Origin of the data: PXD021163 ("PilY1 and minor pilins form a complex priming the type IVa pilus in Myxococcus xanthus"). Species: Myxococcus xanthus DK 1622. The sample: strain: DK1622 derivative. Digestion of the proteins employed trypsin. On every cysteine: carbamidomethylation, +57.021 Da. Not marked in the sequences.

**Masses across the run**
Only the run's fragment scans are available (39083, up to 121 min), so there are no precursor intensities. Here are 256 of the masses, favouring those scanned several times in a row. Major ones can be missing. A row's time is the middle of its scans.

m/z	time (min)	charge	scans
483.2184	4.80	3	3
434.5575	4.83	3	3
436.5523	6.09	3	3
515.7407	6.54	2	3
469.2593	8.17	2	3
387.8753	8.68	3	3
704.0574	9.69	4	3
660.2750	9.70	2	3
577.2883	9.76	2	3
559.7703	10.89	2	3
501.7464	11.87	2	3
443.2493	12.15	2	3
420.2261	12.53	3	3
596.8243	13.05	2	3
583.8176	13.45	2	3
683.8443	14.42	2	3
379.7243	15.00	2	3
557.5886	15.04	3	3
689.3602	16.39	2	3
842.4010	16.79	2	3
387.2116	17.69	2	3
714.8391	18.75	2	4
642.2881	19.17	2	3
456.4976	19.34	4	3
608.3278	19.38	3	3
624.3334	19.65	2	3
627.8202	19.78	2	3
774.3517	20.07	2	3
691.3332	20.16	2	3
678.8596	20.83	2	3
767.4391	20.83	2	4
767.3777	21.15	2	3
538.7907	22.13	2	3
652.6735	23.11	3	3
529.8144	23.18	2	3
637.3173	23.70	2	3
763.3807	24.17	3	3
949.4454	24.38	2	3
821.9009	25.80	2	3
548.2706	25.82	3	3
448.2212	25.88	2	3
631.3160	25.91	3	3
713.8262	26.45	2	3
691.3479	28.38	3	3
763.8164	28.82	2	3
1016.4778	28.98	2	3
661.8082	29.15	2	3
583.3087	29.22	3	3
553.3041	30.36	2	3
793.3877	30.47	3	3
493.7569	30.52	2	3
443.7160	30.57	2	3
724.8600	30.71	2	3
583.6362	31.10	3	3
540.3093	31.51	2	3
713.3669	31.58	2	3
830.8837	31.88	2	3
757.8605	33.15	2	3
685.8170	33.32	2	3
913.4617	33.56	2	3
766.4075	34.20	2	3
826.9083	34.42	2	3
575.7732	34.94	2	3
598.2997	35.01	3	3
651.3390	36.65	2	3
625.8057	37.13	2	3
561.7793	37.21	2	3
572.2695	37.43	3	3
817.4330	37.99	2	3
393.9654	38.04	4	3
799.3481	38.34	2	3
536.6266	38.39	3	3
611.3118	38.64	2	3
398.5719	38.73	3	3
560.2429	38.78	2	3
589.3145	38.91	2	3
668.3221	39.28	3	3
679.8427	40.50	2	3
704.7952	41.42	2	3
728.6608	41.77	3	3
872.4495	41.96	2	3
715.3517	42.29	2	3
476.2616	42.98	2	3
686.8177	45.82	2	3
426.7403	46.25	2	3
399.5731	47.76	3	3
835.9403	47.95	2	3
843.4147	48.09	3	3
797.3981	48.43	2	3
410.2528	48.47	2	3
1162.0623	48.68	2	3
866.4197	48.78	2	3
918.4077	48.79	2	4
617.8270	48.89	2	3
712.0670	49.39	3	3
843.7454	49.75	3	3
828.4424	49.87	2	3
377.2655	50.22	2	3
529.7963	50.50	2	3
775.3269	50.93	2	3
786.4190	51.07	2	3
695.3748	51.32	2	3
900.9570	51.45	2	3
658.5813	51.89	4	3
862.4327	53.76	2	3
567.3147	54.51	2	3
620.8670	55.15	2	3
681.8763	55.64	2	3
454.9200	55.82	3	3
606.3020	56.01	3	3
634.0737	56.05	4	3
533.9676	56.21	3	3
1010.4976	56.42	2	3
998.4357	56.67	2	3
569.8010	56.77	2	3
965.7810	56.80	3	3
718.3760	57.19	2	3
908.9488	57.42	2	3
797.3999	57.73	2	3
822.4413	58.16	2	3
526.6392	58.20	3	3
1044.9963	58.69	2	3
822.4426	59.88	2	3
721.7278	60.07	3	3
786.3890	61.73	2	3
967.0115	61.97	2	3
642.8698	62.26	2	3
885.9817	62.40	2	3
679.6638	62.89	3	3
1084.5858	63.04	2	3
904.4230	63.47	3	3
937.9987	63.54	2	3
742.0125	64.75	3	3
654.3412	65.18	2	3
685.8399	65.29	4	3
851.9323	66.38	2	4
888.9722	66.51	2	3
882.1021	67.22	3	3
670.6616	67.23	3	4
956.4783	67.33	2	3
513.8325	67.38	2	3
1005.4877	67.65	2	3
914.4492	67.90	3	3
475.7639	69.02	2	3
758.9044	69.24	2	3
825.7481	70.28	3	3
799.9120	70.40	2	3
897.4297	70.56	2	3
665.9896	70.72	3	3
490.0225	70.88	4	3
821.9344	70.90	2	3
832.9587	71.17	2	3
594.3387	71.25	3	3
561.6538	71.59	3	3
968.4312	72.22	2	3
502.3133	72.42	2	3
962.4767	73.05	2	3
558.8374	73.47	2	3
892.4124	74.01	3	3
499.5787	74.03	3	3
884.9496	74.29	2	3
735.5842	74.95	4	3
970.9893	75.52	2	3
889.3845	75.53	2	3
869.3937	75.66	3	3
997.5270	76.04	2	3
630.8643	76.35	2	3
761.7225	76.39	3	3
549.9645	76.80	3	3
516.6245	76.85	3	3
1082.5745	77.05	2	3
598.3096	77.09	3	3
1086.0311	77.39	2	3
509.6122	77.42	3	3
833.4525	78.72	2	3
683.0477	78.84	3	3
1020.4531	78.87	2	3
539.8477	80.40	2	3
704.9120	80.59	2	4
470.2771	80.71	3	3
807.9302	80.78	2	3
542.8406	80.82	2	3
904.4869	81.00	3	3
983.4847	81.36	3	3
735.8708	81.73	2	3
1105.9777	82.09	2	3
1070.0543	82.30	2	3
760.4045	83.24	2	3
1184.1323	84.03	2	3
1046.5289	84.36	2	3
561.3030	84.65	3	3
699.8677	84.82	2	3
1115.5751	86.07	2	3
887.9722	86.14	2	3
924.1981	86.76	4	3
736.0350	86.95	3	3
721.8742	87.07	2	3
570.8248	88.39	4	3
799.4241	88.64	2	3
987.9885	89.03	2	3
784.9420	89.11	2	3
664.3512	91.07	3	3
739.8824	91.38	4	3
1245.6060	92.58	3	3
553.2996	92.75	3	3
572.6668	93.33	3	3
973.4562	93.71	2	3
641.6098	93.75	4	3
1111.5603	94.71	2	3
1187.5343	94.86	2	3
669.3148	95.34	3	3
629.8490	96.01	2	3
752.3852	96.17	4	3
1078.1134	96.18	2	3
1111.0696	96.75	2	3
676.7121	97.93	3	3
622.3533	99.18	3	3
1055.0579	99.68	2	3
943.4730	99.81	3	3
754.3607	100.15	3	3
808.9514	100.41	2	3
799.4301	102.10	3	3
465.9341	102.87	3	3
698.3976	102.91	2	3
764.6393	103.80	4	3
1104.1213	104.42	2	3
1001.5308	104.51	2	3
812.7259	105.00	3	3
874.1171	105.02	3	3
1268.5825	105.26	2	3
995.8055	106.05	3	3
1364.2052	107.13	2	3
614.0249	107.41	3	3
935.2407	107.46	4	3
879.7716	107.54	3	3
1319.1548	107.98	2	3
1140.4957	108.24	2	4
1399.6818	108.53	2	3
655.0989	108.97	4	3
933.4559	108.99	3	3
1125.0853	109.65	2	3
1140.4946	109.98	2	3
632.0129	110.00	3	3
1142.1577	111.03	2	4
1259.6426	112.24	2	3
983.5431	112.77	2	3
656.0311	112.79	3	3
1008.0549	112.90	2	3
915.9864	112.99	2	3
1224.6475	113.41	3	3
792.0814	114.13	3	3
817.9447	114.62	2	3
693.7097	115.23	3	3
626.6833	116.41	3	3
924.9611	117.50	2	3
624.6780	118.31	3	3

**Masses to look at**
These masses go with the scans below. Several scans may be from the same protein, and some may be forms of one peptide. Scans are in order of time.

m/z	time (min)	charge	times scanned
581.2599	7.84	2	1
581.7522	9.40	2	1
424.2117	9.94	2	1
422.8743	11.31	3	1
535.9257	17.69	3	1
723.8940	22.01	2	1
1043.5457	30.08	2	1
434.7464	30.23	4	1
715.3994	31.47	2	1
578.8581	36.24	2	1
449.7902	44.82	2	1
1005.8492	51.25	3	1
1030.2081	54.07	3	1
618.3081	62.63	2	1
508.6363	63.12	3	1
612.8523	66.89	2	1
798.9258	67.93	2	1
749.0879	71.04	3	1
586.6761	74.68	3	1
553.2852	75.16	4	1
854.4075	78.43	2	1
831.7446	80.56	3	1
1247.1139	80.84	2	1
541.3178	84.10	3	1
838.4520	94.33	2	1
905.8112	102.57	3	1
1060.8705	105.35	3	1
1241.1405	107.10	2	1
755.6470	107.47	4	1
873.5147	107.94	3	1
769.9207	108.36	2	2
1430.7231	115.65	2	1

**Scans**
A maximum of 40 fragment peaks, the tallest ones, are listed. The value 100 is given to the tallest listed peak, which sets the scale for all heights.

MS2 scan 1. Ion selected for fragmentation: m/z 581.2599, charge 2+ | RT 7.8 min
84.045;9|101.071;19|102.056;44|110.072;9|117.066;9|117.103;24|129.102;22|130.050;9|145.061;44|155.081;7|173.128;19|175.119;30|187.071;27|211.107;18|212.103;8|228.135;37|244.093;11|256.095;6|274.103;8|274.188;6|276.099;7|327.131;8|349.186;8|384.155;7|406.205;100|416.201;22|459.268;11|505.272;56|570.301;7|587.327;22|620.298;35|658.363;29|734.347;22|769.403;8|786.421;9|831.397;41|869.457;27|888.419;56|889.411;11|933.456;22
Peak assignments: y1 = 175.119, y3 = 349.186, y4 = 406.205, y5 = 505.272, y6 = 620.298, y7 = 734.347, y8 = 831.397, y8(2+) = 416.201, y9 = 888.419, b2 = 145.061, b3 = 274.103, b3-H2O = 256.095, a2 = 117.066, int GP = 155.081, int GE = 187.071, int PN = 212.103, int GEG = 244.093, int PND = 327.131, int GPND = 384.155, imm. E-H2O = 84.045, imm. E = 102.056
Ranked matches:
1) SGEGPNDVGSSR, probability 99%
Source protein: Oxidoreductase, aldo/keto reductase family (MXAN_7043, Q1CWR7)
Probably mixed in: VQM[Oxidation]QAQGQVR (2+, m/z 580.80): b2 = 228.135, y2 = 274.188, y4 = 459.268, y5 = 587.327, y6 = 658.363, y7 = 786.421, y8 = 933.456

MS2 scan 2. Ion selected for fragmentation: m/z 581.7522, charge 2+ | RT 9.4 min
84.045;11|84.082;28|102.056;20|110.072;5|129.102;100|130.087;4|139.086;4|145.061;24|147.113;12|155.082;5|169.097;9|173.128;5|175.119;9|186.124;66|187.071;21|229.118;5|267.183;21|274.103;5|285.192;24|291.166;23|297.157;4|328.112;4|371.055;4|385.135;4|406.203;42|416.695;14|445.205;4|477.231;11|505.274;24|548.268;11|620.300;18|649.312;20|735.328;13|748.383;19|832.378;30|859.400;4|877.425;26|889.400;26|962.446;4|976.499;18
Compared with scan 1, the neutral mass is about 0.98 Da heavier. Shared peaks include scan 1's b2, b3, y1, y4, y5 and y6. Moved by the same mass, divided by the ion's charge: that scan's y7 to 735.328, y8 to 832.378, y8(2+) to 416.695, y9 to 889.400.
Peak assignments: y1 = 175.119, y4 = 406.203, y5 = 505.274, y6 = 620.300, y7 = 735.328, y8 = 832.378, y8(2+) = 416.695, y9 = 889.400, y9(2+) = 445.205, b2 = 145.061, b3 = 274.103, int PN[Deamidated]D = 328.112, int GPN[Deamidated]D = 385.135, imm. E-H2O = 84.045, imm. E = 102.056
Ranked matches:
1) SGEGPN[Deamidated]DVGSSR, probability 99%
Source protein: Oxidoreductase, aldo/keto reductase family (MXAN_7043, Q1CWR7)

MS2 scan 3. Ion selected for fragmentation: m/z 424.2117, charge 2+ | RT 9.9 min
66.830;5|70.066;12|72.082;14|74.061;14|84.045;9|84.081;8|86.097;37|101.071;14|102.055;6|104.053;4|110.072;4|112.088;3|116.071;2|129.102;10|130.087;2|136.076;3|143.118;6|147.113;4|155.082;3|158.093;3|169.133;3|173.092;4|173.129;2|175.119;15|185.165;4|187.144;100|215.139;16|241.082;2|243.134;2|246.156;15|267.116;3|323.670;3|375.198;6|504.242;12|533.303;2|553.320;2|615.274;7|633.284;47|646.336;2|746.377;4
Peak assignments: y1 = 175.119, y2 = 246.156, y3 = 375.198, y4 = 504.242, y5 = 633.284, b2 = 215.139, y1-NH3 = 158.093, y5-H2O = 615.274, a1 = 74.061, a2 = 187.144, int LE = 243.134, imm. E-H2O = 84.045, imm. L/I = 86.097, imm. E = 102.055, imm. R-NH3 = 112.088
Ranked matches:
1) TLEEEAR, probability 99%
Source protein: Type IV pilus secretin PilQ (pilQ, Q1D0B4)

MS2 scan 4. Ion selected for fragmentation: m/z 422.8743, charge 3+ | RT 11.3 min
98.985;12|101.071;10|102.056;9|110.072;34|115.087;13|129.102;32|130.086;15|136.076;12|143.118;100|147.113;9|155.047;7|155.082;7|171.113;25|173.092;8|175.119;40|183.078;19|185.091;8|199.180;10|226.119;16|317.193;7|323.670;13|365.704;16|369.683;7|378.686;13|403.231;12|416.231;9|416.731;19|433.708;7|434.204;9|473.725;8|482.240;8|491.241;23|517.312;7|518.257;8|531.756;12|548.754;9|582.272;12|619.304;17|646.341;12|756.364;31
Peak assignments: y1 = 175.119, y3 = 403.231, y4 = 518.257, y5 = 619.304, y6 = 756.364, y6(2+) = 378.686, y8(2+) = 491.241, y9(2+) = 548.754, b2 = 171.113, y6-H2O(2+) = 369.683, y7-H2O(2+) = 433.708, y7-NH3(2+) = 434.204, a2 = 143.118, int PQ = 226.119, imm. Q = 101.071, imm. E = 102.056, imm. H = 110.072
Ranked matches:
1) AVDPQHTDVER, probability 99%
Source protein: DUF1330 domain-containing protein (MXAN_3567, Q1D6G6)

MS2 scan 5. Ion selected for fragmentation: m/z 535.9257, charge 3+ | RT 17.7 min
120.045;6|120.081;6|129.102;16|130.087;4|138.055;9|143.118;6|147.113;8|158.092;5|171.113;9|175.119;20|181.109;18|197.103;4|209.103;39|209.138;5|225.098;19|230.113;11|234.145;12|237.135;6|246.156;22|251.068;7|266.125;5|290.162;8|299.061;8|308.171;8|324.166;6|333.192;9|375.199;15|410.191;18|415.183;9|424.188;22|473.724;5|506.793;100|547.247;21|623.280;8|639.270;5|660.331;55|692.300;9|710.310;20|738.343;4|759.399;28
Peak assignments: y1 = 175.119, y2 = 246.156, y3 = 375.199, y5 = 547.247, y6 = 660.331, y7 = 759.399, b2 = 209.103, b3 = 308.171, b6 = 623.280, b7 = 710.310, b8(2+) = 424.188, b9(2+) = 473.724, y1-NH3 = 158.092, b3-H2O = 290.162, b7-H2O = 692.300, b8-H2O(2+) = 415.183, a2 = 181.109, int AV-CO = 143.118, int AV = 171.113, int SH-CO = 197.103, int HV-CO = 209.138, int SH = 225.098, int HV = 237.135, int SHV = 324.166
Ranked matches:
1) HAVAEDSHVLGDEAR, probability 99%
Source protein: Phosphoglycerate mutase family protein (MXAN_4780, Q1D331)

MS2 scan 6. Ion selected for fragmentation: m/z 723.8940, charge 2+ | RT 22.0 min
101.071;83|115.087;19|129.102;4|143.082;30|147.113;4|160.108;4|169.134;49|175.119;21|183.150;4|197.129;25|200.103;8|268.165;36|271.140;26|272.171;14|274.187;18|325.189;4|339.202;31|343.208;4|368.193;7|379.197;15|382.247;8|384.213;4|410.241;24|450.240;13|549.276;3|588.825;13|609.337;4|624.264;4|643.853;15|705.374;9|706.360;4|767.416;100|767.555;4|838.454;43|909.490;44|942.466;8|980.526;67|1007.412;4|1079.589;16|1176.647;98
Peak assignments: y1 = 175.119, y2 = 272.171, y3 = 343.208, y7 = 767.416, y7(2+) = 384.213, y8 = 838.454, y9 = 909.490, y10 = 980.526, y11 = 1079.589, y12 = 1176.647, y12(2+) = 588.825, b2 = 143.082, b3 = 271.140, b4 = 368.193, b7 = 609.337, a2 = 115.087, int PV-CO = 169.134, int PV = 197.129, int AQ = 200.103, int PVA = 268.165, int QPV = 325.189, int PVAA = 339.202, int PVAAA = 410.241, imm. Q = 101.071
Ranked matches:
1) AAQPVAAAPQQAAPR, probability 99%
Source protein: RDD domain-containing protein (MXAN_1131, Q1DD82)

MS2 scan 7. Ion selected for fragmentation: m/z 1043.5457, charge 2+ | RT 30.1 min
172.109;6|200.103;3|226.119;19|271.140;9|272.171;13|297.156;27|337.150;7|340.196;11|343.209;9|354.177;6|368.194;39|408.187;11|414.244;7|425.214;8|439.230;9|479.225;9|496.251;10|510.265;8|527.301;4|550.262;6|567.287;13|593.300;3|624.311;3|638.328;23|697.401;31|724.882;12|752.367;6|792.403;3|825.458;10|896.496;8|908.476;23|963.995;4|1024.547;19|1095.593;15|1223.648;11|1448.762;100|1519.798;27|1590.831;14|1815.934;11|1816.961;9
Peak assignments: y2 = 272.171, y3 = 343.209, y4 = 414.244, y7 = 697.401, y8 = 825.458, y9 = 896.496, y11 = 1024.547, y12 = 1095.593, y13 = 1223.648, y15 = 1448.762, y15(2+) = 724.882, y16 = 1519.798, y17 = 1590.831, y20 = 1815.934, y20(2+) = 908.476, b3 = 271.140, b4 = 368.194, b5 = 425.214, b6 = 496.251, b7 = 567.287, b8 = 638.328, y21-NH3(2+) = 963.995, b5-NH3 = 408.187, b6-NH3 = 479.225, b7-NH3 = 550.262, a4 = 340.196, int AQ-CO = 172.109, int AQ = 200.103, int QP = 226.119, int AQP = 297.156, int PQQ = 354.177
Ranked matches:
1) AAQPGAAAPQQAGAAQPSVAAPR, probability 99%
Source protein: RDD domain-containing protein (MXAN_1131, Q1DD82)

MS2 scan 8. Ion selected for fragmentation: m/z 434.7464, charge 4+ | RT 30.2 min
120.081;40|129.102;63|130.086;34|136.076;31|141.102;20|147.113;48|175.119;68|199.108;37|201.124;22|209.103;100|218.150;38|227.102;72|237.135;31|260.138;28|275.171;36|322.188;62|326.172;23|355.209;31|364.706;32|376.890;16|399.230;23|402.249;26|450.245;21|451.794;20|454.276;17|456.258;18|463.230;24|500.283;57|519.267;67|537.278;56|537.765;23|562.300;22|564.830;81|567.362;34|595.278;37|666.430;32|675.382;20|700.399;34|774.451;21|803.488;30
Peak assignments: y1 = 147.113, y2 = 218.150, y3 = 355.209, y4 = 454.276, y5 = 567.362, y6 = 666.430, y7 = 803.488, y7(2+) = 402.249, y10(2+) = 564.830, y10(3+) = 376.890, b2 = 209.103, b3 = 322.188, b4 = 450.245, b5 = 537.278, y1-H2O = 129.102, y1-NH3 = 130.086, y2-NH3 = 201.124, b5-H2O = 519.267, b5-H2O(2+) = 260.138, int PE-CO = 199.108, int PE = 227.102, int VH = 237.135, int PEV = 326.172, int PEVH = 463.230, int PEVHV = 562.300, int PEVHVL = 675.382
Ranked matches:
1) AHLQSAPEVHVLVHAK, probability 99%
Source protein: Heptosyltransferase (MXAN_4707, Q1D3A4)

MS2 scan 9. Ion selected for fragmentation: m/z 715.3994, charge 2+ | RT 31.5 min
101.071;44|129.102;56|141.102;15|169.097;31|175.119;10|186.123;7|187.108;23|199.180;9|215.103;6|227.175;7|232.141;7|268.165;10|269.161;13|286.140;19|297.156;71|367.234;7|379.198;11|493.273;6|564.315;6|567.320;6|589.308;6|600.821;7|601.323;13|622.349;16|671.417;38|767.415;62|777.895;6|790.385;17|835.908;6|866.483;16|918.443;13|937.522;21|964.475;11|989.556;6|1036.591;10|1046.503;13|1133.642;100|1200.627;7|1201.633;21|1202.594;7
Peak assignments: y1 = 175.119, y7 = 767.415, y8 = 866.483, y9 = 937.522, y10 = 1036.591, y11 = 1133.642, y11(2+) = 567.320, b2 = 169.097, b3 = 297.156, b5 = 493.273, b6 = 564.315, a2 = 141.102, a3 = 269.161, int PVA = 268.165, int PVAV = 367.234, imm. Q = 101.071
Ranked matches:
1) PAQPVAVPQQAAPR, probability 99%
Source protein: RDD domain-containing protein (MXAN_1131, Q1DD82)

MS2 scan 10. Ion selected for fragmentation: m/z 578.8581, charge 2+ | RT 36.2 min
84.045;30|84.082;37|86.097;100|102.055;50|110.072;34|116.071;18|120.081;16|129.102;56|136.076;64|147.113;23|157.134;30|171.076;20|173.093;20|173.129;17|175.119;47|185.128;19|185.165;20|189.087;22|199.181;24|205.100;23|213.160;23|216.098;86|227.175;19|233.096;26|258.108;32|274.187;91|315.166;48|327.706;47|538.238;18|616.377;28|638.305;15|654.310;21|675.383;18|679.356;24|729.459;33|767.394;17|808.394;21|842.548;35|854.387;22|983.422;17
Peak assignments: y1 = 175.119, y2 = 274.187, y5 = 616.377, y6 = 729.459, y7 = 842.548, b2 = 216.098, b3 = 315.166, imm. K-NH3 = 84.082, imm. L/I = 86.097
Ranked matches:
1) TNVLIVKDVR, probability 99%
Source protein: Type IV pilus secretin PilQ (pilQ, Q1D0B4)

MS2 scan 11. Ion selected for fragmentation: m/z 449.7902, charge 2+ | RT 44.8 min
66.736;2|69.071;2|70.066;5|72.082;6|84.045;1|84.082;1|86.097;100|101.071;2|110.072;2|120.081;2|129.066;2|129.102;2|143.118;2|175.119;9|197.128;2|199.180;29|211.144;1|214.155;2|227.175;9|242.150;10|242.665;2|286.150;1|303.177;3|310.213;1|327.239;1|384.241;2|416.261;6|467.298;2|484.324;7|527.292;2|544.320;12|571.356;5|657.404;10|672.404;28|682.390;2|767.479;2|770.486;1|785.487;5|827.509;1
Peak assignments: y1 = 175.119, y4 = 484.324, y4(2+) = 242.665, y5 = 571.356, y6 = 672.404, y7 = 785.487, b2 = 227.175, y4-NH3 = 467.298, y7-H2O = 767.479, y7-H2O(2+) = 384.241, b3-H2O = 310.213, a2 = 199.180, int PL = 211.144, imm. P = 70.066, imm. V = 72.082, imm. L/I = 86.097
Ranked matches:
1) ILTSPLVR, probability 50%
2) IITSPLVR, probability 50%
Source protein: Phosphoglycerate mutase family protein (MXAN_4780, Q1D331)
Probably mixed in: AGLLQLQR (2+, m/z 449.78): b2 = 129.066, b3 = 242.150, y2 = 303.177, y3 = 416.261, y4 = 544.320, y5 = 657.404, y6 = 770.486, y7 = 827.509

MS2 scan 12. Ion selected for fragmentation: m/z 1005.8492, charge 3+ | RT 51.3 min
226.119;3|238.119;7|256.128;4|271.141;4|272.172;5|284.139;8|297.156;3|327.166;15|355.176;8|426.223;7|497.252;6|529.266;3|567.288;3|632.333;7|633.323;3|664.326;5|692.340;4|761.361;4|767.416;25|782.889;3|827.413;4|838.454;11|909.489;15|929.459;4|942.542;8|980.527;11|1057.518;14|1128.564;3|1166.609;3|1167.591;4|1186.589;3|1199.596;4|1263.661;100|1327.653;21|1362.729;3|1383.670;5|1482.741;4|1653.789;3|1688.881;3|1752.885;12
Peak assignments: y2 = 272.172, y7 = 767.416, y8 = 838.454, y9 = 909.489, y10 = 980.527, y11 = 1166.609, y12 = 1263.661, y12(2+) = 632.333, y13 = 1362.729, y17 = 1688.881, b3 = 271.141, b7 = 567.288, b10 = 929.459, b12 = 1057.518, b12(2+) = 529.266, b13 = 1128.564, b14 = 1199.596, b15 = 1327.653, b15(2+) = 664.326, b19(2+) = 827.413, b20 = 1752.885, y24-H2O(2+) = 1167.591, b18-H2O(2+) = 782.889, int QP = 226.119, int PSA-H2O = 238.119, int PSA = 256.128, int PW = 284.139, int AQP = 297.156, int PSAA = 327.166, int PWA = 355.176, int PWAAA = 497.252
Ranked matches:
1) AAQPGAAPHQAGAAQPSAAVPWAAAPQQAAPR, probability 90%
Source protein: RDD domain-containing protein (MXAN_1131, Q1DD82)

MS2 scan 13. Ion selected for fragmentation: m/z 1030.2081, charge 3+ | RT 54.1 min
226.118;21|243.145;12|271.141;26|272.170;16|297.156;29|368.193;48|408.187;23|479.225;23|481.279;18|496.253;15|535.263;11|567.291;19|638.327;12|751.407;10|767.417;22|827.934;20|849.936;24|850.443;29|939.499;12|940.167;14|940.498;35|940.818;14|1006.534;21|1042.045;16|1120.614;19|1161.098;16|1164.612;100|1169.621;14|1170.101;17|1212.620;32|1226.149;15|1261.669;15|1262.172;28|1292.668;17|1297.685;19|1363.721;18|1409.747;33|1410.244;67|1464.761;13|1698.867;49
Peak assignments: y2 = 272.170, y7 = 767.417, y9 = 939.499, y12 = 1164.612, y13 = 1292.668, y14 = 1363.721, y15 = 1464.761, y17 = 1698.867, y17(2+) = 849.936, y24(2+) = 1169.621, y25(2+) = 1226.149, y26(2+) = 1261.669, y30(2+) = 1409.747, y30(3+) = 940.167, y32(3+) = 1006.534, b3 = 271.141, b4 = 368.193, b6 = 496.253, b7 = 567.291, b8 = 638.327, b9 = 751.407, y24-NH3(2+) = 1161.098, b5-NH3 = 408.187, b6-NH3 = 479.225, a3 = 243.145, int QP = 226.118, int AQP = 297.156, int PGAAAI = 481.279, int PHTAQ = 535.263, y17(2+) iso1 = 850.443, y30(3+) iso1 = 940.498, y26(2+) iso1 = 1262.172, y30(2+) iso1 = 1410.244
Ranked matches:
1) AAQPGAAAIQQAGAALPHTAQPGATAPQQAAPR, probability 90%
Source protein: RDD domain-containing protein (MXAN_1131, Q1DD82)

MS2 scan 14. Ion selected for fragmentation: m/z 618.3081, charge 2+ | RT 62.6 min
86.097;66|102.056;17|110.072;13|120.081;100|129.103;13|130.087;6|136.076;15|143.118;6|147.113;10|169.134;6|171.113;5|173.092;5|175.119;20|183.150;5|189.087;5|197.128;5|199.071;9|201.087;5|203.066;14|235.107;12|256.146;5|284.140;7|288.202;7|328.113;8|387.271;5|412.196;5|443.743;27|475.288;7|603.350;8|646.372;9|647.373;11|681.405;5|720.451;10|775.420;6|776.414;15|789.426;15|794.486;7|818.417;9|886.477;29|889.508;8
Peak assignments: y1 = 147.113, y4 = 475.288, y5 = 603.350, y6 = 789.426, y7 = 886.477, y7(2+) = 443.743, b2 = 203.066, y1-H2O = 129.103, y1-NH3 = 130.087, int PW-CO = 256.146, int PW = 284.140, int PWQ = 412.196, imm. L/I = 86.097, imm. F = 120.081
Ranked matches:
1) SDFPWQNTIK, probability 99%
Source protein: RibD domain protein (MXAN_1801, Q1DBC6)

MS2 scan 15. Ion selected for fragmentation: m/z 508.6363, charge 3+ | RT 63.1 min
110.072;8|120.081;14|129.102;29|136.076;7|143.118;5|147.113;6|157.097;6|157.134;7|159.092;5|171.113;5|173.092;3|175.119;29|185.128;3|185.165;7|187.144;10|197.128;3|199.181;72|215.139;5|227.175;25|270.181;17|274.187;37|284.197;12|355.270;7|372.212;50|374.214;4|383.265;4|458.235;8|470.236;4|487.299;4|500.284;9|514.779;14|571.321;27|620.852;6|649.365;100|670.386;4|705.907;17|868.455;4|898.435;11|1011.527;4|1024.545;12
Peak assignments: y1 = 175.119, y2 = 274.187, y4 = 500.284, y6(2+) = 372.212, y8(2+) = 458.235, y9(2+) = 514.779, y10(2+) = 571.321, y11(2+) = 620.852, y12(2+) = 649.365, y13(2+) = 705.907, b2 = 227.175, b3 = 284.197, b4 = 383.265, y8-NH3 = 898.435, y9-NH3 = 1011.527, a2 = 199.181, a4 = 355.270, int GV-CO = 129.102, int LG-CO = 143.118, int GV = 157.097, int LG = 171.113, int LGV = 270.181, int SRPE = 470.236
Ranked matches:
1) LLGVLLGDSRPEVR, probability 99%
Source protein: TIGR02270 family protein (MXAN_2095, Q1DAK0)

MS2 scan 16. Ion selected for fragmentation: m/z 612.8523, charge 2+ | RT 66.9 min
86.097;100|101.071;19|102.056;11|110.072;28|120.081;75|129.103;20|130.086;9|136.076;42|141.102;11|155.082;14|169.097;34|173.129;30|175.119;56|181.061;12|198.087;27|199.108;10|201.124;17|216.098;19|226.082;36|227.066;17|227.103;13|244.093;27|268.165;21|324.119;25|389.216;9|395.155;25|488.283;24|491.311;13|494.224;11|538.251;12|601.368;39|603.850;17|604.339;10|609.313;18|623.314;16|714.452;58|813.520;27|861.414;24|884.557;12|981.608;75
Peak assignments: y1 = 175.119, y3 = 389.216, y4 = 488.283, y5 = 601.368, y6 = 714.452, y7 = 813.520, y8 = 884.557, y9 = 981.608, y9(2+) = 491.311, b2 = 244.093, b2-H2O = 226.082, b2-NH3 = 227.066, b3-NH3 = 324.119, b4-NH3 = 395.155, b5-NH3 = 494.224, a1 = 101.071, a2 = 216.098, parent-H2O(2+) = 603.850, parent-NH3(2+) = 604.339, int PA-CO = 141.102, int PA = 169.097, int PAV = 268.165, imm. L/I = 86.097
Ranked matches:
1) QDPAVLLVVDR, probability 99%
Source protein: CheW-like domain-containing protein (MXAN_6030, Q1CZK8)

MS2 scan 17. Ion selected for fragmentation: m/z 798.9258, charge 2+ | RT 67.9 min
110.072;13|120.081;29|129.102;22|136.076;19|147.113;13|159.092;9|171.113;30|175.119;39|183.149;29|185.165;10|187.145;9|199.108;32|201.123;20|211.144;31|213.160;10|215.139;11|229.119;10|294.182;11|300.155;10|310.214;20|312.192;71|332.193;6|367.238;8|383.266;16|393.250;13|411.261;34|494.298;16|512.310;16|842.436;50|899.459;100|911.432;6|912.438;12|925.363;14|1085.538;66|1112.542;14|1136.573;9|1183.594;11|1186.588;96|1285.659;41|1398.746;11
Peak assignments: y1 = 175.119, y8 = 842.436, y9 = 899.459, y10 = 1085.538, y11 = 1186.588, y12 = 1285.659, y13 = 1398.746, b2 = 199.108, b3 = 312.192, b4 = 411.261, b5 = 512.310, b3-H2O = 294.182, b4-H2O = 393.250, b5-H2O = 494.298, a2 = 171.113, a4 = 383.266, int PI-CO = 183.149, int IV-CO = 185.165, int VT = 201.123, int PI = 211.144, int IV = 213.160, int PIV = 310.214, imm. W = 159.092
Ranked matches:
1) TPIVTWGPGEEALAR, probability 99%
Source protein: Heptosyltransferase (MXAN_4707, Q1D3A4)

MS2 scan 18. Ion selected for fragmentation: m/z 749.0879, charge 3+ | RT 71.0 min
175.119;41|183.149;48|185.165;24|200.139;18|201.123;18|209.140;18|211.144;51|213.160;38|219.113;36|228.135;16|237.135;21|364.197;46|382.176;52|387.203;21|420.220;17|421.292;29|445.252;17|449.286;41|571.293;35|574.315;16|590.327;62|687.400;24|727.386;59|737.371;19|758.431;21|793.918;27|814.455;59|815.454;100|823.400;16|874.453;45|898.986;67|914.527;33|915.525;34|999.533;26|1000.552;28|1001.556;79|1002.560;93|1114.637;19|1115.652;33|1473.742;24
Peak assignments: y1 = 175.119, y4 = 420.220, y6 = 590.327, y7 = 727.386, y7(2+) = 364.197, y8 = 874.453, y15 = 1473.742, y15(2+) = 737.371, y16(2+) = 793.918, y18(2+) = 898.986, b2 = 213.160, b4 = 449.286, b20(2+) = 1000.552, a2 = 185.165, a4 = 421.292
Ranked matches:
1) IVVHPIISGSGPTLFHGLSSAR, probability 90%
Source protein: RibD domain protein (MXAN_1801, Q1DBC6)

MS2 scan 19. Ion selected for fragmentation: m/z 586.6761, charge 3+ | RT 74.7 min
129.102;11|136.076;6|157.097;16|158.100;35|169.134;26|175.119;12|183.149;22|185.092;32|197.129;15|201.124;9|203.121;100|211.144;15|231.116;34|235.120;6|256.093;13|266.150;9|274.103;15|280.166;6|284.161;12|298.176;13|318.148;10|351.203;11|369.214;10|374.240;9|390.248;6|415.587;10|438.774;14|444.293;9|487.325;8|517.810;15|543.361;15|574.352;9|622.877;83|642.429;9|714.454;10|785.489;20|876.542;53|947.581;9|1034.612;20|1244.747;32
Peak assignments: y1 = 175.119, y4 = 444.293, y5 = 543.361, y6 = 642.429, y7(2+) = 390.248, y8 = 876.542, y8(2+) = 438.774, y9 = 947.581, y10 = 1034.612, y10(2+) = 517.810, y11(2+) = 574.352, y12 = 1244.747, y12(2+) = 622.877, b2 = 231.116, b3 = 318.148, a2 = 203.121, int VG-CO = 129.102, int VG = 157.097, int PV-CO = 169.134, int PL-CO = 183.149, int SP = 185.092, int PV = 197.129, int LS = 201.124, int PL = 211.144, int PH = 235.120, int VSP-H2O = 266.150, int PLS-H2O = 280.166, int VSP = 284.161, int PLS = 298.176, int PLSA = 369.214
Ranked matches:
1) MVSPVPLSAPHVVGVLR, probability 99%
Source protein: CheW-like domain-containing protein (MXAN_6030, Q1CZK8)
Probably mixed in: ASDLAQVLGGLK (2+, m/z 586.34): b3 = 274.103, y4 = 374.240, y5 = 487.325, y7 = 714.454, y8 = 785.489

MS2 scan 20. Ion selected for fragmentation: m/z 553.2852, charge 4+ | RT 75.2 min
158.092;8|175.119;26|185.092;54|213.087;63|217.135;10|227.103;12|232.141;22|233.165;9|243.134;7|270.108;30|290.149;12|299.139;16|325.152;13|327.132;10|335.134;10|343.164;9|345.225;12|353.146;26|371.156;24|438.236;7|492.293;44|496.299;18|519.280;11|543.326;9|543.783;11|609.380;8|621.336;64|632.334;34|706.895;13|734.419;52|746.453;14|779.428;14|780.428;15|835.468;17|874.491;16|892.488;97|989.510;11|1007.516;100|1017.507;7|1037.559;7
Peak assignments: y1 = 175.119, y4 = 496.299, y5 = 609.380, y6 = 746.453, y7 = 874.491, y8 = 1037.559, y8(2+) = 519.280, y10(2+) = 632.334, b3 = 290.149, y1-NH3 = 158.092
Ranked matches:
1) AAFLQMVADPEYQHIAHLR, probability 90%
Source protein: DUF1330 domain-containing protein (MXAN_3567, Q1D6G6)

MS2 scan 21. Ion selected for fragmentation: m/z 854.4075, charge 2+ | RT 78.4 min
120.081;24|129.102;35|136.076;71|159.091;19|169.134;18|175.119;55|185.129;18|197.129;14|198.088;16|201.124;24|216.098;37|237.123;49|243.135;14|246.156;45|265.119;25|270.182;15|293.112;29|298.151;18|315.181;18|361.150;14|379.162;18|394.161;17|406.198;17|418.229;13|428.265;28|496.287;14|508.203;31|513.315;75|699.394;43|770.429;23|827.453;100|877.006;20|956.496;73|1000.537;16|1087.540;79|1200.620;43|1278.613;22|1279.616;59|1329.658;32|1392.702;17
Peak assignments: y1 = 175.119, y2 = 246.156, y5 = 513.315, y6 = 699.394, y7 = 770.429, y8 = 827.453, y9 = 956.496, y10 = 1087.540, y11 = 1200.620, y12 = 1329.658, b2 = 216.098, b3 = 379.162, b4 = 508.203, y5-NH3 = 496.287, b2-H2O = 198.088, b3-H2O = 361.150, int TY-CO = 237.123, int EL = 243.135, int TY = 265.119, int YE = 293.112, int TYE = 394.161, int YEL = 406.198, imm. Y = 136.076, imm. W = 159.091
Ranked matches:
1) NTYELMEGAWPAVAR, probability 90%
Source protein: RibD domain protein (MXAN_1801, Q1DBC6)

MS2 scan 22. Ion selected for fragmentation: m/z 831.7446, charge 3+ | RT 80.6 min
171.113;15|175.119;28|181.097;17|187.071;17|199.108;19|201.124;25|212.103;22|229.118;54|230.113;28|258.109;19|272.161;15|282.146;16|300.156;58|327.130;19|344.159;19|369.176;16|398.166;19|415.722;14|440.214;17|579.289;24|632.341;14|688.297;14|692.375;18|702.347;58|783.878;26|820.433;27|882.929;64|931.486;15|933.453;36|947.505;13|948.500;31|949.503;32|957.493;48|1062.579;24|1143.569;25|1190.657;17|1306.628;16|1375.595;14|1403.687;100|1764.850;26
Peak assignments: y1 = 175.119, y5 = 579.289, y6 = 692.375, y7 = 820.433, y8 = 957.493, y9 = 1143.569, y10 = 1306.628, y11 = 1403.687, y11(2+) = 702.347, y12(2+) = 783.878, y14 = 1764.850, y14(2+) = 882.929, y15(2+) = 933.453, b2 = 229.118, b3 = 300.156, b3-H2O = 282.146, b5-H2O = 440.214, a2 = 201.124, a3 = 272.161, int AV = 171.113, int TP-H2O = 181.097, int DA = 187.071, int TP = 199.108, int AAS-H2O = 212.103, int AAS = 230.113, int DAA = 258.109
Ranked matches:
1) LDAASAVTPTYPYWHQLGFAER, probability 99%
Source protein: Oxidoreductase, aldo/keto reductase family (MXAN_7043, Q1CWR7)

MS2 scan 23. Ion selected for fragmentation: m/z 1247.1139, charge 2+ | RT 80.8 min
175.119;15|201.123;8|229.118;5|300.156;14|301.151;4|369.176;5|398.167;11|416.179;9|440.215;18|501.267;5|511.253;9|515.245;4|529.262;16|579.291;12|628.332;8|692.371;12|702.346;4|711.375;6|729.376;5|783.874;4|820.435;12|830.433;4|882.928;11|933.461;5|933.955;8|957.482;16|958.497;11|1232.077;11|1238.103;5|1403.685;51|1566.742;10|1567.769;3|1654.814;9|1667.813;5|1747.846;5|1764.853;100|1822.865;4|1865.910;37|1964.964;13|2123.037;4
The same neutral mass as scan 22, at another charge and at about the same time. Shared peaks include scan 22's y7, y8, y11, y11(2+), y12(2+), y14, y14(2+) and y15(2+).
Peak assignments: y1 = 175.119, y5 = 579.291, y6 = 692.371, y7 = 820.435, y8 = 957.482, y11 = 1403.685, y11(2+) = 702.346, y12 = 1566.742, y12(2+) = 783.874, y13 = 1667.813, y14 = 1764.853, y14(2+) = 882.928, y15 = 1865.910, y15(2+) = 933.461, y16 = 1964.964, y18 = 2123.037, b2 = 229.118, b3 = 300.156, b6 = 529.262, b7 = 628.332, b8 = 729.376, y14-NH3 = 1747.846, b5-H2O = 440.215, b6-H2O = 511.253, b8-H2O = 711.375, a2 = 201.123, a6 = 501.267, parent-H2O(2+) = 1238.103, int AASA = 301.151, y15(2+) iso1 = 933.955
Ranked matches:
1) LDAASAVTPTYPYWHQLGFAER, probability 99%
Source protein: Oxidoreductase, aldo/keto reductase family (MXAN_7043, Q1CWR7)

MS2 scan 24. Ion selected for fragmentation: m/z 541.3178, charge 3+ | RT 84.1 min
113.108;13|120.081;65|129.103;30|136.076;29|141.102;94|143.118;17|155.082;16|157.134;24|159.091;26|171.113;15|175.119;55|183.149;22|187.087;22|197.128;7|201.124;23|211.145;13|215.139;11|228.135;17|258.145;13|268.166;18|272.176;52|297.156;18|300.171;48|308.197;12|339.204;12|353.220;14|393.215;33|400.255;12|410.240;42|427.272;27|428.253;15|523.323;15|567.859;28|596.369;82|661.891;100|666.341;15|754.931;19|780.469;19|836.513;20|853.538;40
Peak assignments: y1 = 175.119, y8 = 853.538, y8(2+) = 427.272, y11(2+) = 567.859, y12(2+) = 596.369, y13(2+) = 661.891, y14(2+) = 754.931, b2 = 300.171, y8-NH3 = 836.513, a2 = 272.176, int GI-CO = 143.118, int GP = 155.082, int GI = 171.113, int PL-CO = 183.149, int PL = 211.145, int GPL = 268.166, int GPLA = 339.204, int PGIAA = 410.240, int PGIAAL = 523.323, imm. W = 159.091
Ranked matches:
1) IWMGPLAPGIAALRR, probability 90%
Source protein: Heptosyltransferase (MXAN_4707, Q1D3A4)

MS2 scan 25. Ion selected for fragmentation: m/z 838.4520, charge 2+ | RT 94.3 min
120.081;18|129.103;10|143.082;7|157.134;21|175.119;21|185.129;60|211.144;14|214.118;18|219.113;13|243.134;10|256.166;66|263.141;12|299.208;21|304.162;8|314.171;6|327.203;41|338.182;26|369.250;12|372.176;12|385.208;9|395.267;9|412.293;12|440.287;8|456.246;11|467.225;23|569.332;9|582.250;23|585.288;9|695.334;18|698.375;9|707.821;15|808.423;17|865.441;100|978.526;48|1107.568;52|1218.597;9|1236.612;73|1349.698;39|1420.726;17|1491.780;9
Peak assignments: y1 = 175.119, y2 = 338.182, y3 = 467.225, y4 = 582.250, y5 = 695.334, y6 = 808.423, y7 = 865.441, y8 = 978.526, y9 = 1107.568, y10 = 1236.612, y11 = 1349.698, y12 = 1420.726, y13 = 1491.780, b2 = 185.129, b3 = 256.166, b4 = 327.203, b5 = 440.287, b6 = 569.332, b7 = 698.375, y10-H2O = 1218.597, a2 = 157.134, a4 = 299.208, a5 = 412.293, int AA = 143.082, int AAA = 214.118, int LE = 243.134, int ALE = 314.171, int LEE = 372.176, int AALE = 385.208
Ranked matches:
1) LAAALEELGLIDEYR, probability 99%
Source protein: RibD domain protein (MXAN_1801, Q1DBC6)

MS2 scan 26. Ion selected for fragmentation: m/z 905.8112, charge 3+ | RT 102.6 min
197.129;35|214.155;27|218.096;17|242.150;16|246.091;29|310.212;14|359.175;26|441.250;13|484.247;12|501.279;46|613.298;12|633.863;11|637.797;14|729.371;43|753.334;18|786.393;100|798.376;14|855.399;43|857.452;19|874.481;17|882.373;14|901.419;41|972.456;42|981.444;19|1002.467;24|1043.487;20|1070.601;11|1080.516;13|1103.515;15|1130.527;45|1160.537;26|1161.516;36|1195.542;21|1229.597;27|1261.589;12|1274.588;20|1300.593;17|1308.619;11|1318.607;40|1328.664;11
Peak assignments: y3 = 441.250, y5 = 613.298, y7 = 798.376, y8 = 855.399, y9 = 1002.467, y10 = 1103.515, y11 = 1160.537, y12 = 1261.589, y13 = 1318.607, b2 = 242.150, b9 = 874.481, b11 = 1070.601, y13-H2O = 1300.593, b9-NH3 = 857.452, b13-H2O(2+) = 633.863, a2 = 214.155, int PVL = 310.212
Ranked matches:
1) QLGGSGFKVPVLTLGTGTFGGQGDFFK, probability 90%
Source protein: Oxidoreductase, aldo/keto reductase family (MXAN_7043, Q1CWR7)

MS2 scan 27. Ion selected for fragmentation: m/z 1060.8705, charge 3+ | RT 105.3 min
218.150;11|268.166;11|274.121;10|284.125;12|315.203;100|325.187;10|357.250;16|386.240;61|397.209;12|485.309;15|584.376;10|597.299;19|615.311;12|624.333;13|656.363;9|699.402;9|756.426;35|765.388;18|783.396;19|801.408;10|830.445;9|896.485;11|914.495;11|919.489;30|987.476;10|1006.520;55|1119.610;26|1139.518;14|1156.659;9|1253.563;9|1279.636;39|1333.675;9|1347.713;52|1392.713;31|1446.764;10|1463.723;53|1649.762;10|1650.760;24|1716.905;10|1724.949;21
Peak assignments: no assignments
Ranked matches: none found
Several fragments fit a peptide of similar m/z: AAQGTSVSVIADDFTGPVALCISYGDVVAPAK (3+, m/z 1060.54): y2 = 218.150, y3 = 315.203, y4 = 386.240, y5 = 485.309, y6 = 584.376, b7 = 615.311, y7 = 699.402, y8 = 756.426, b9 = 801.408, b10 = 914.495, y9 = 919.489, y10 = 1006.520, y11 = 1119.610, y12 = 1279.636, y13 = 1392.713, y17 = 1716.905

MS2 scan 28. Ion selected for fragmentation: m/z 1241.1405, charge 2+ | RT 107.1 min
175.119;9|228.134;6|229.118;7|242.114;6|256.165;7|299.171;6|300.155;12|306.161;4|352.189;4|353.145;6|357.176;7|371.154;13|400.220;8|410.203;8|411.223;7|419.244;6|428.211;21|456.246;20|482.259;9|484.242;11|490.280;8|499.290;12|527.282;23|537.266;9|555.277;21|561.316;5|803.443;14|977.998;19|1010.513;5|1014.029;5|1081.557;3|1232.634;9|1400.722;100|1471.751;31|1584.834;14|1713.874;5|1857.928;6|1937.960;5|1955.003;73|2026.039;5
Peak assignments: y1 = 175.119, y2 = 306.161, y3 = 419.244, y4 = 490.280, y5 = 561.316, y7 = 803.443, y11 = 1232.634, y13 = 1400.722, y14 = 1471.751, y15 = 1584.834, y16 = 1713.874, y18 = 1857.928, y19 = 1955.003, y19(2+) = 977.998, y20 = 2026.039, b3 = 256.165, b5 = 456.246, b6 = 527.282, b11 = 1010.513, b12 = 1081.557, y19-NH3 = 1937.960, a6 = 499.290, int NL = 228.134, int VE = 229.118, int PGS = 242.114, int VEA = 300.155, int PGSE = 371.154, int ELAP = 411.223, int PGSEL = 484.242, int PGSELA = 555.277
Ranked matches:
1) GVVEAAPGSELAPASNLDELAALMR, probability 99%
Source protein: Heptosyltransferase (MXAN_4707, Q1D3A4)

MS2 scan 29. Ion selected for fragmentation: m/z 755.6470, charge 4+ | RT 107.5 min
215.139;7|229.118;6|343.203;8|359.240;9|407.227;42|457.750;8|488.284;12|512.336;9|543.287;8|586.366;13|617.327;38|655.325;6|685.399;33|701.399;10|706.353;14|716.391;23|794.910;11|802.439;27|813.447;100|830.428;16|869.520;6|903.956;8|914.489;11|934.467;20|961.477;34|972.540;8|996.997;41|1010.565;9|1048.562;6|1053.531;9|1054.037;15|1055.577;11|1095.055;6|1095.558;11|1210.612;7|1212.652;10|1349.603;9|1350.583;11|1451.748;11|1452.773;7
Peak assignments: y3 = 359.240, y4 = 488.284, y5 = 617.327, y6 = 716.391, y7 = 813.447, y7(2+) = 407.227, y8 = 914.489, y8(2+) = 457.750, b5 = 543.287, b6 = 706.353, b8 = 934.467, b10 = 1210.612, b12 = 1451.748, b13(2+) = 794.910, b14(2+) = 830.428, b15(2+) = 903.956, b16(2+) = 961.477, b17(2+) = 996.997, b18(2+) = 1053.531, y9-NH3 = 1010.565, b19-H2O(2+) = 1095.055, b19-NH3(2+) = 1095.558, int LT = 215.139, int ID = 229.118, b18(2+) iso1 = 1054.037
Ranked matches:
1) RLGTDYIDLYQLHAFDALTPVEEALR, probability 99%
Source protein: Oxidoreductase, aldo/keto reductase family (MXAN_7043, Q1CWR7)

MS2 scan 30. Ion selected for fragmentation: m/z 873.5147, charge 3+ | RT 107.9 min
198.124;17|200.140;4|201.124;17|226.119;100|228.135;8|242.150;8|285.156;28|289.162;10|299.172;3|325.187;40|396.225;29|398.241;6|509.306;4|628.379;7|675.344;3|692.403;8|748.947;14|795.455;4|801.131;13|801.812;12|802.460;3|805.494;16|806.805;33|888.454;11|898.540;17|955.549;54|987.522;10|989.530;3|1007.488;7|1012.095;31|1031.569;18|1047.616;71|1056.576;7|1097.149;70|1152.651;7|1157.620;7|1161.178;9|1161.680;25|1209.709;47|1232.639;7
Peak assignments: y12(2+) = 628.379, y13(2+) = 692.403, y14(2+) = 748.947, y15(2+) = 805.494, y16(2+) = 898.540, y17(2+) = 955.549, y18(2+) = 1012.095, y19(2+) = 1047.616, y20(2+) = 1097.149, y21(2+) = 1161.178, y22(2+) = 1209.709, y22(3+) = 806.805, b2 = 201.124, int PQ-CO = 198.124, int QV-CO = 200.140, int PQ = 226.119, int QV = 228.135, int LQ = 242.150, int QVA = 299.172, int VPQ = 325.187, int PQVA = 396.225, int VAIN = 398.241, int PQVAI = 509.306, y21(2+) iso1 = 1161.680
Ranked matches:
1) TVPQVAINWLLQRPSVSTIVIGAR, probability 90%
Source protein: Oxidoreductase, aldo/keto reductase family (MXAN_7043, Q1CWR7)

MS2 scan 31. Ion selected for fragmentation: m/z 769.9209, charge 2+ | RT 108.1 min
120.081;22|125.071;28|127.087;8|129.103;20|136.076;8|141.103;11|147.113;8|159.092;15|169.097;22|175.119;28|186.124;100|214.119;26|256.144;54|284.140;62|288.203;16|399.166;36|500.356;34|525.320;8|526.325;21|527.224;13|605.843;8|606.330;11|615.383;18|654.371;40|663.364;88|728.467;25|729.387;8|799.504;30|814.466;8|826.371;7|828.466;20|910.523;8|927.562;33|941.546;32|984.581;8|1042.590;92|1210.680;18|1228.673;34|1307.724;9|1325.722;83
Peak assignments: y1 = 175.119, y2 = 288.203, y4 = 500.356, y5 = 615.383, y6 = 728.467, y7 = 799.504, y8 = 927.562, y9 = 1042.590, y10 = 1228.673, y11 = 1325.722, y11(2+) = 663.364, b2 = 214.119, y10-NH3(2+) = 606.330, a2 = 186.124, int PW-CO = 256.144, int PW = 284.140, int PWD = 399.166, int PWDQ = 527.224, imm. W = 159.092
Ranked matches:
1) NVPWDQALDLVLR, probability 99%
Source protein: Type IV pilus secretin PilQ (pilQ, Q1D0B4)

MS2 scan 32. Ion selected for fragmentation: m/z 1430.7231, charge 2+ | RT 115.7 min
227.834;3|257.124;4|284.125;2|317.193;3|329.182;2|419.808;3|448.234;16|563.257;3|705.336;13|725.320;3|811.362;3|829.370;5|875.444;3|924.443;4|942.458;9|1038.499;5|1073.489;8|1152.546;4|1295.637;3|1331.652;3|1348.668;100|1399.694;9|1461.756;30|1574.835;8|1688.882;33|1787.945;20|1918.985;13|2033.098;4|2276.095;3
Peak assignments: y3 = 317.193, y4 = 448.234, y5 = 563.257, y7 = 705.336, y9 = 875.444, y10 = 1038.499, y11 = 1152.546, y13 = 1348.668, y14 = 1461.756, y15 = 1574.835, y16 = 1688.882, y17 = 1787.945, y18 = 1918.985, b3 = 329.182, b7 = 829.370, b8 = 942.458, b9 = 1073.489, b12 = 1399.694, y13-NH3 = 1331.652, b7-H2O = 811.362, b8-H2O = 924.443, int QQ = 257.124
Ranked matches:
1) SLQQQEDLMVNLLPVNYAVAADMAAR, probability 99%
Source protein: Type IV pilus secretin PilQ (pilQ, Q1D0B4)

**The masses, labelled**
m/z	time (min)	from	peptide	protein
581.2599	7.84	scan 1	SGEGPNDVGSSR	Oxidoreductase, aldo/keto reductase family (Q1CWR7)
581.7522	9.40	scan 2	SGEGPN[Deamidated]DVGSSR	Oxidoreductase, aldo/keto reductase family (Q1CWR7)
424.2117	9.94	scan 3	TLEEEAR	pilQ
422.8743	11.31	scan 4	AVDPQHTDVER	DUF1330 domain-containing protein (Q1D6G6)
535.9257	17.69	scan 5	HAVAEDSHVLGDEAR	Phosphoglycerate mutase family protein (Q1D331)
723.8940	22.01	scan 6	AAQPVAAAPQQAAPR	RDD domain-containing protein (Q1DD82)
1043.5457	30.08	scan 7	AAQPGAAAPQQAGAAQPSVAAPR	RDD domain-containing protein (Q1DD82)
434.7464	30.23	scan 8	AHLQSAPEVHVLVHAK	Heptosyltransferase (Q1D3A4)
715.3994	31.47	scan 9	PAQPVAVPQQAAPR	RDD domain-containing protein (Q1DD82)
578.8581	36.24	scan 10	TNVLIVKDVR	pilQ
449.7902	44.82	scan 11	ILTSPLVR (I or L uncertain)	Phosphoglycerate mutase family protein (Q1D331)
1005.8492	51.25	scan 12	AAQPGAAPHQAGAAQPSAAVPWAAAPQQAAPR	RDD domain-containing protein (Q1DD82)
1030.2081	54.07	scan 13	AAQPGAAAIQQAGAALPHTAQPGATAPQQAAPR	RDD domain-containing protein (Q1DD82)
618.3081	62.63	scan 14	SDFPWQNTIK	RibD domain protein (Q1DBC6)
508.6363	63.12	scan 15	LLGVLLGDSRPEVR	TIGR02270 family protein (Q1DAK0)
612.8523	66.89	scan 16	QDPAVLLVVDR	CheW-like domain-containing protein (Q1CZK8)
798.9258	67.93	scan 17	TPIVTWGPGEEALAR	Heptosyltransferase (Q1D3A4)
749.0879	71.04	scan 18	IVVHPIISGSGPTLFHGLSSAR	RibD domain protein (Q1DBC6)
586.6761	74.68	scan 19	MVSPVPLSAPHVVGVLR	CheW-like domain-containing protein (Q1CZK8)
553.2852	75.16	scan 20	AAFLQMVADPEYQHIAHLR	DUF1330 domain-containing protein (Q1D6G6)
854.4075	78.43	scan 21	NTYELMEGAWPAVAR	RibD domain protein (Q1DBC6)
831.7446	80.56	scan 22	LDAASAVTPTYPYWHQLGFAER	Oxidoreductase, aldo/keto reductase family (Q1CWR7)
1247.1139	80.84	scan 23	LDAASAVTPTYPYWHQLGFAER	Oxidoreductase, aldo/keto reductase family (Q1CWR7)
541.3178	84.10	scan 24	IWMGPLAPGIAALRR	Heptosyltransferase (Q1D3A4)
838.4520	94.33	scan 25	LAAALEELGLIDEYR	RibD domain protein (Q1DBC6)
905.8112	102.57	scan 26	QLGGSGFKVPVLTLGTGTFGGQGDFFK	Oxidoreductase, aldo/keto reductase family (Q1CWR7)
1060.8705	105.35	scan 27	no label	-
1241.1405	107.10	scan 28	GVVEAAPGSELAPASNLDELAALMR	Heptosyltransferase (Q1D3A4)
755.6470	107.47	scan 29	RLGTDYIDLYQLHAFDALTPVEEALR	Oxidoreductase, aldo/keto reductase family (Q1CWR7)
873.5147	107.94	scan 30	TVPQVAINWLLQRPSVSTIVIGAR	Oxidoreductase, aldo/keto reductase family (Q1CWR7)
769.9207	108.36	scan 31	NVPWDQALDLVLR	pilQ
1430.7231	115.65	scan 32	SLQQQEDLMVNLLPVNYAVAADMAAR	pilQ

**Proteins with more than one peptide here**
- Scans 1, 2, 22, 23, 26, 29 and 30: 5 peptides of Oxidoreductase, aldo/keto reductase family (MXAN_7043, Q1CWR7). These scans cover residues 7-33, 94-105, 118-143, 272-295 and 319-340 of its 348 residues.
- Scans 3, 10, 31 and 32: 4 peptides of Type IV pilus secretin PilQ (pilQ, Q1D0B4). These scans cover residues 522-534, 554-560, 568-593 and 610-619 of its 901 residues.
- Scans 4 and 20: 2 peptides of DUF1330 domain-containing protein (MXAN_3567, Q1D6G6). These scans cover residues 2-12 and 86-104 of its 125 residues.
- Scans 5 and 11: 2 peptides of Phosphoglycerate mutase family protein (MXAN_4780, Q1D331). These scans cover residues 13-27 and 53-60 of its 164 residues.
- Scans 6, 7, 9, 12 and 13: 5 peptides of RDD domain-containing protein (MXAN_1131, Q1DD82). These scans cover residues 124-178 and 189-250 of its 570 residues.
- Scans 8, 17, 24 and 28: 4 peptides of Heptosyltransferase (MXAN_4707, Q1D3A4). These scans cover residues 25-40, 62-76 and 208-247 of its 323 residues.
- Scans 14, 18, 21 and 25: 4 peptides of RibD domain protein (MXAN_1801, Q1DBC6). These scans cover residues 46-60, 88-97 and 124-160 of its 184 residues.
- Scans 16 and 19: 2 peptides of CheW-like domain-containing protein (MXAN_6030, Q1CZK8). These scans cover residues 67-83 and 105-115 of its 182 residues.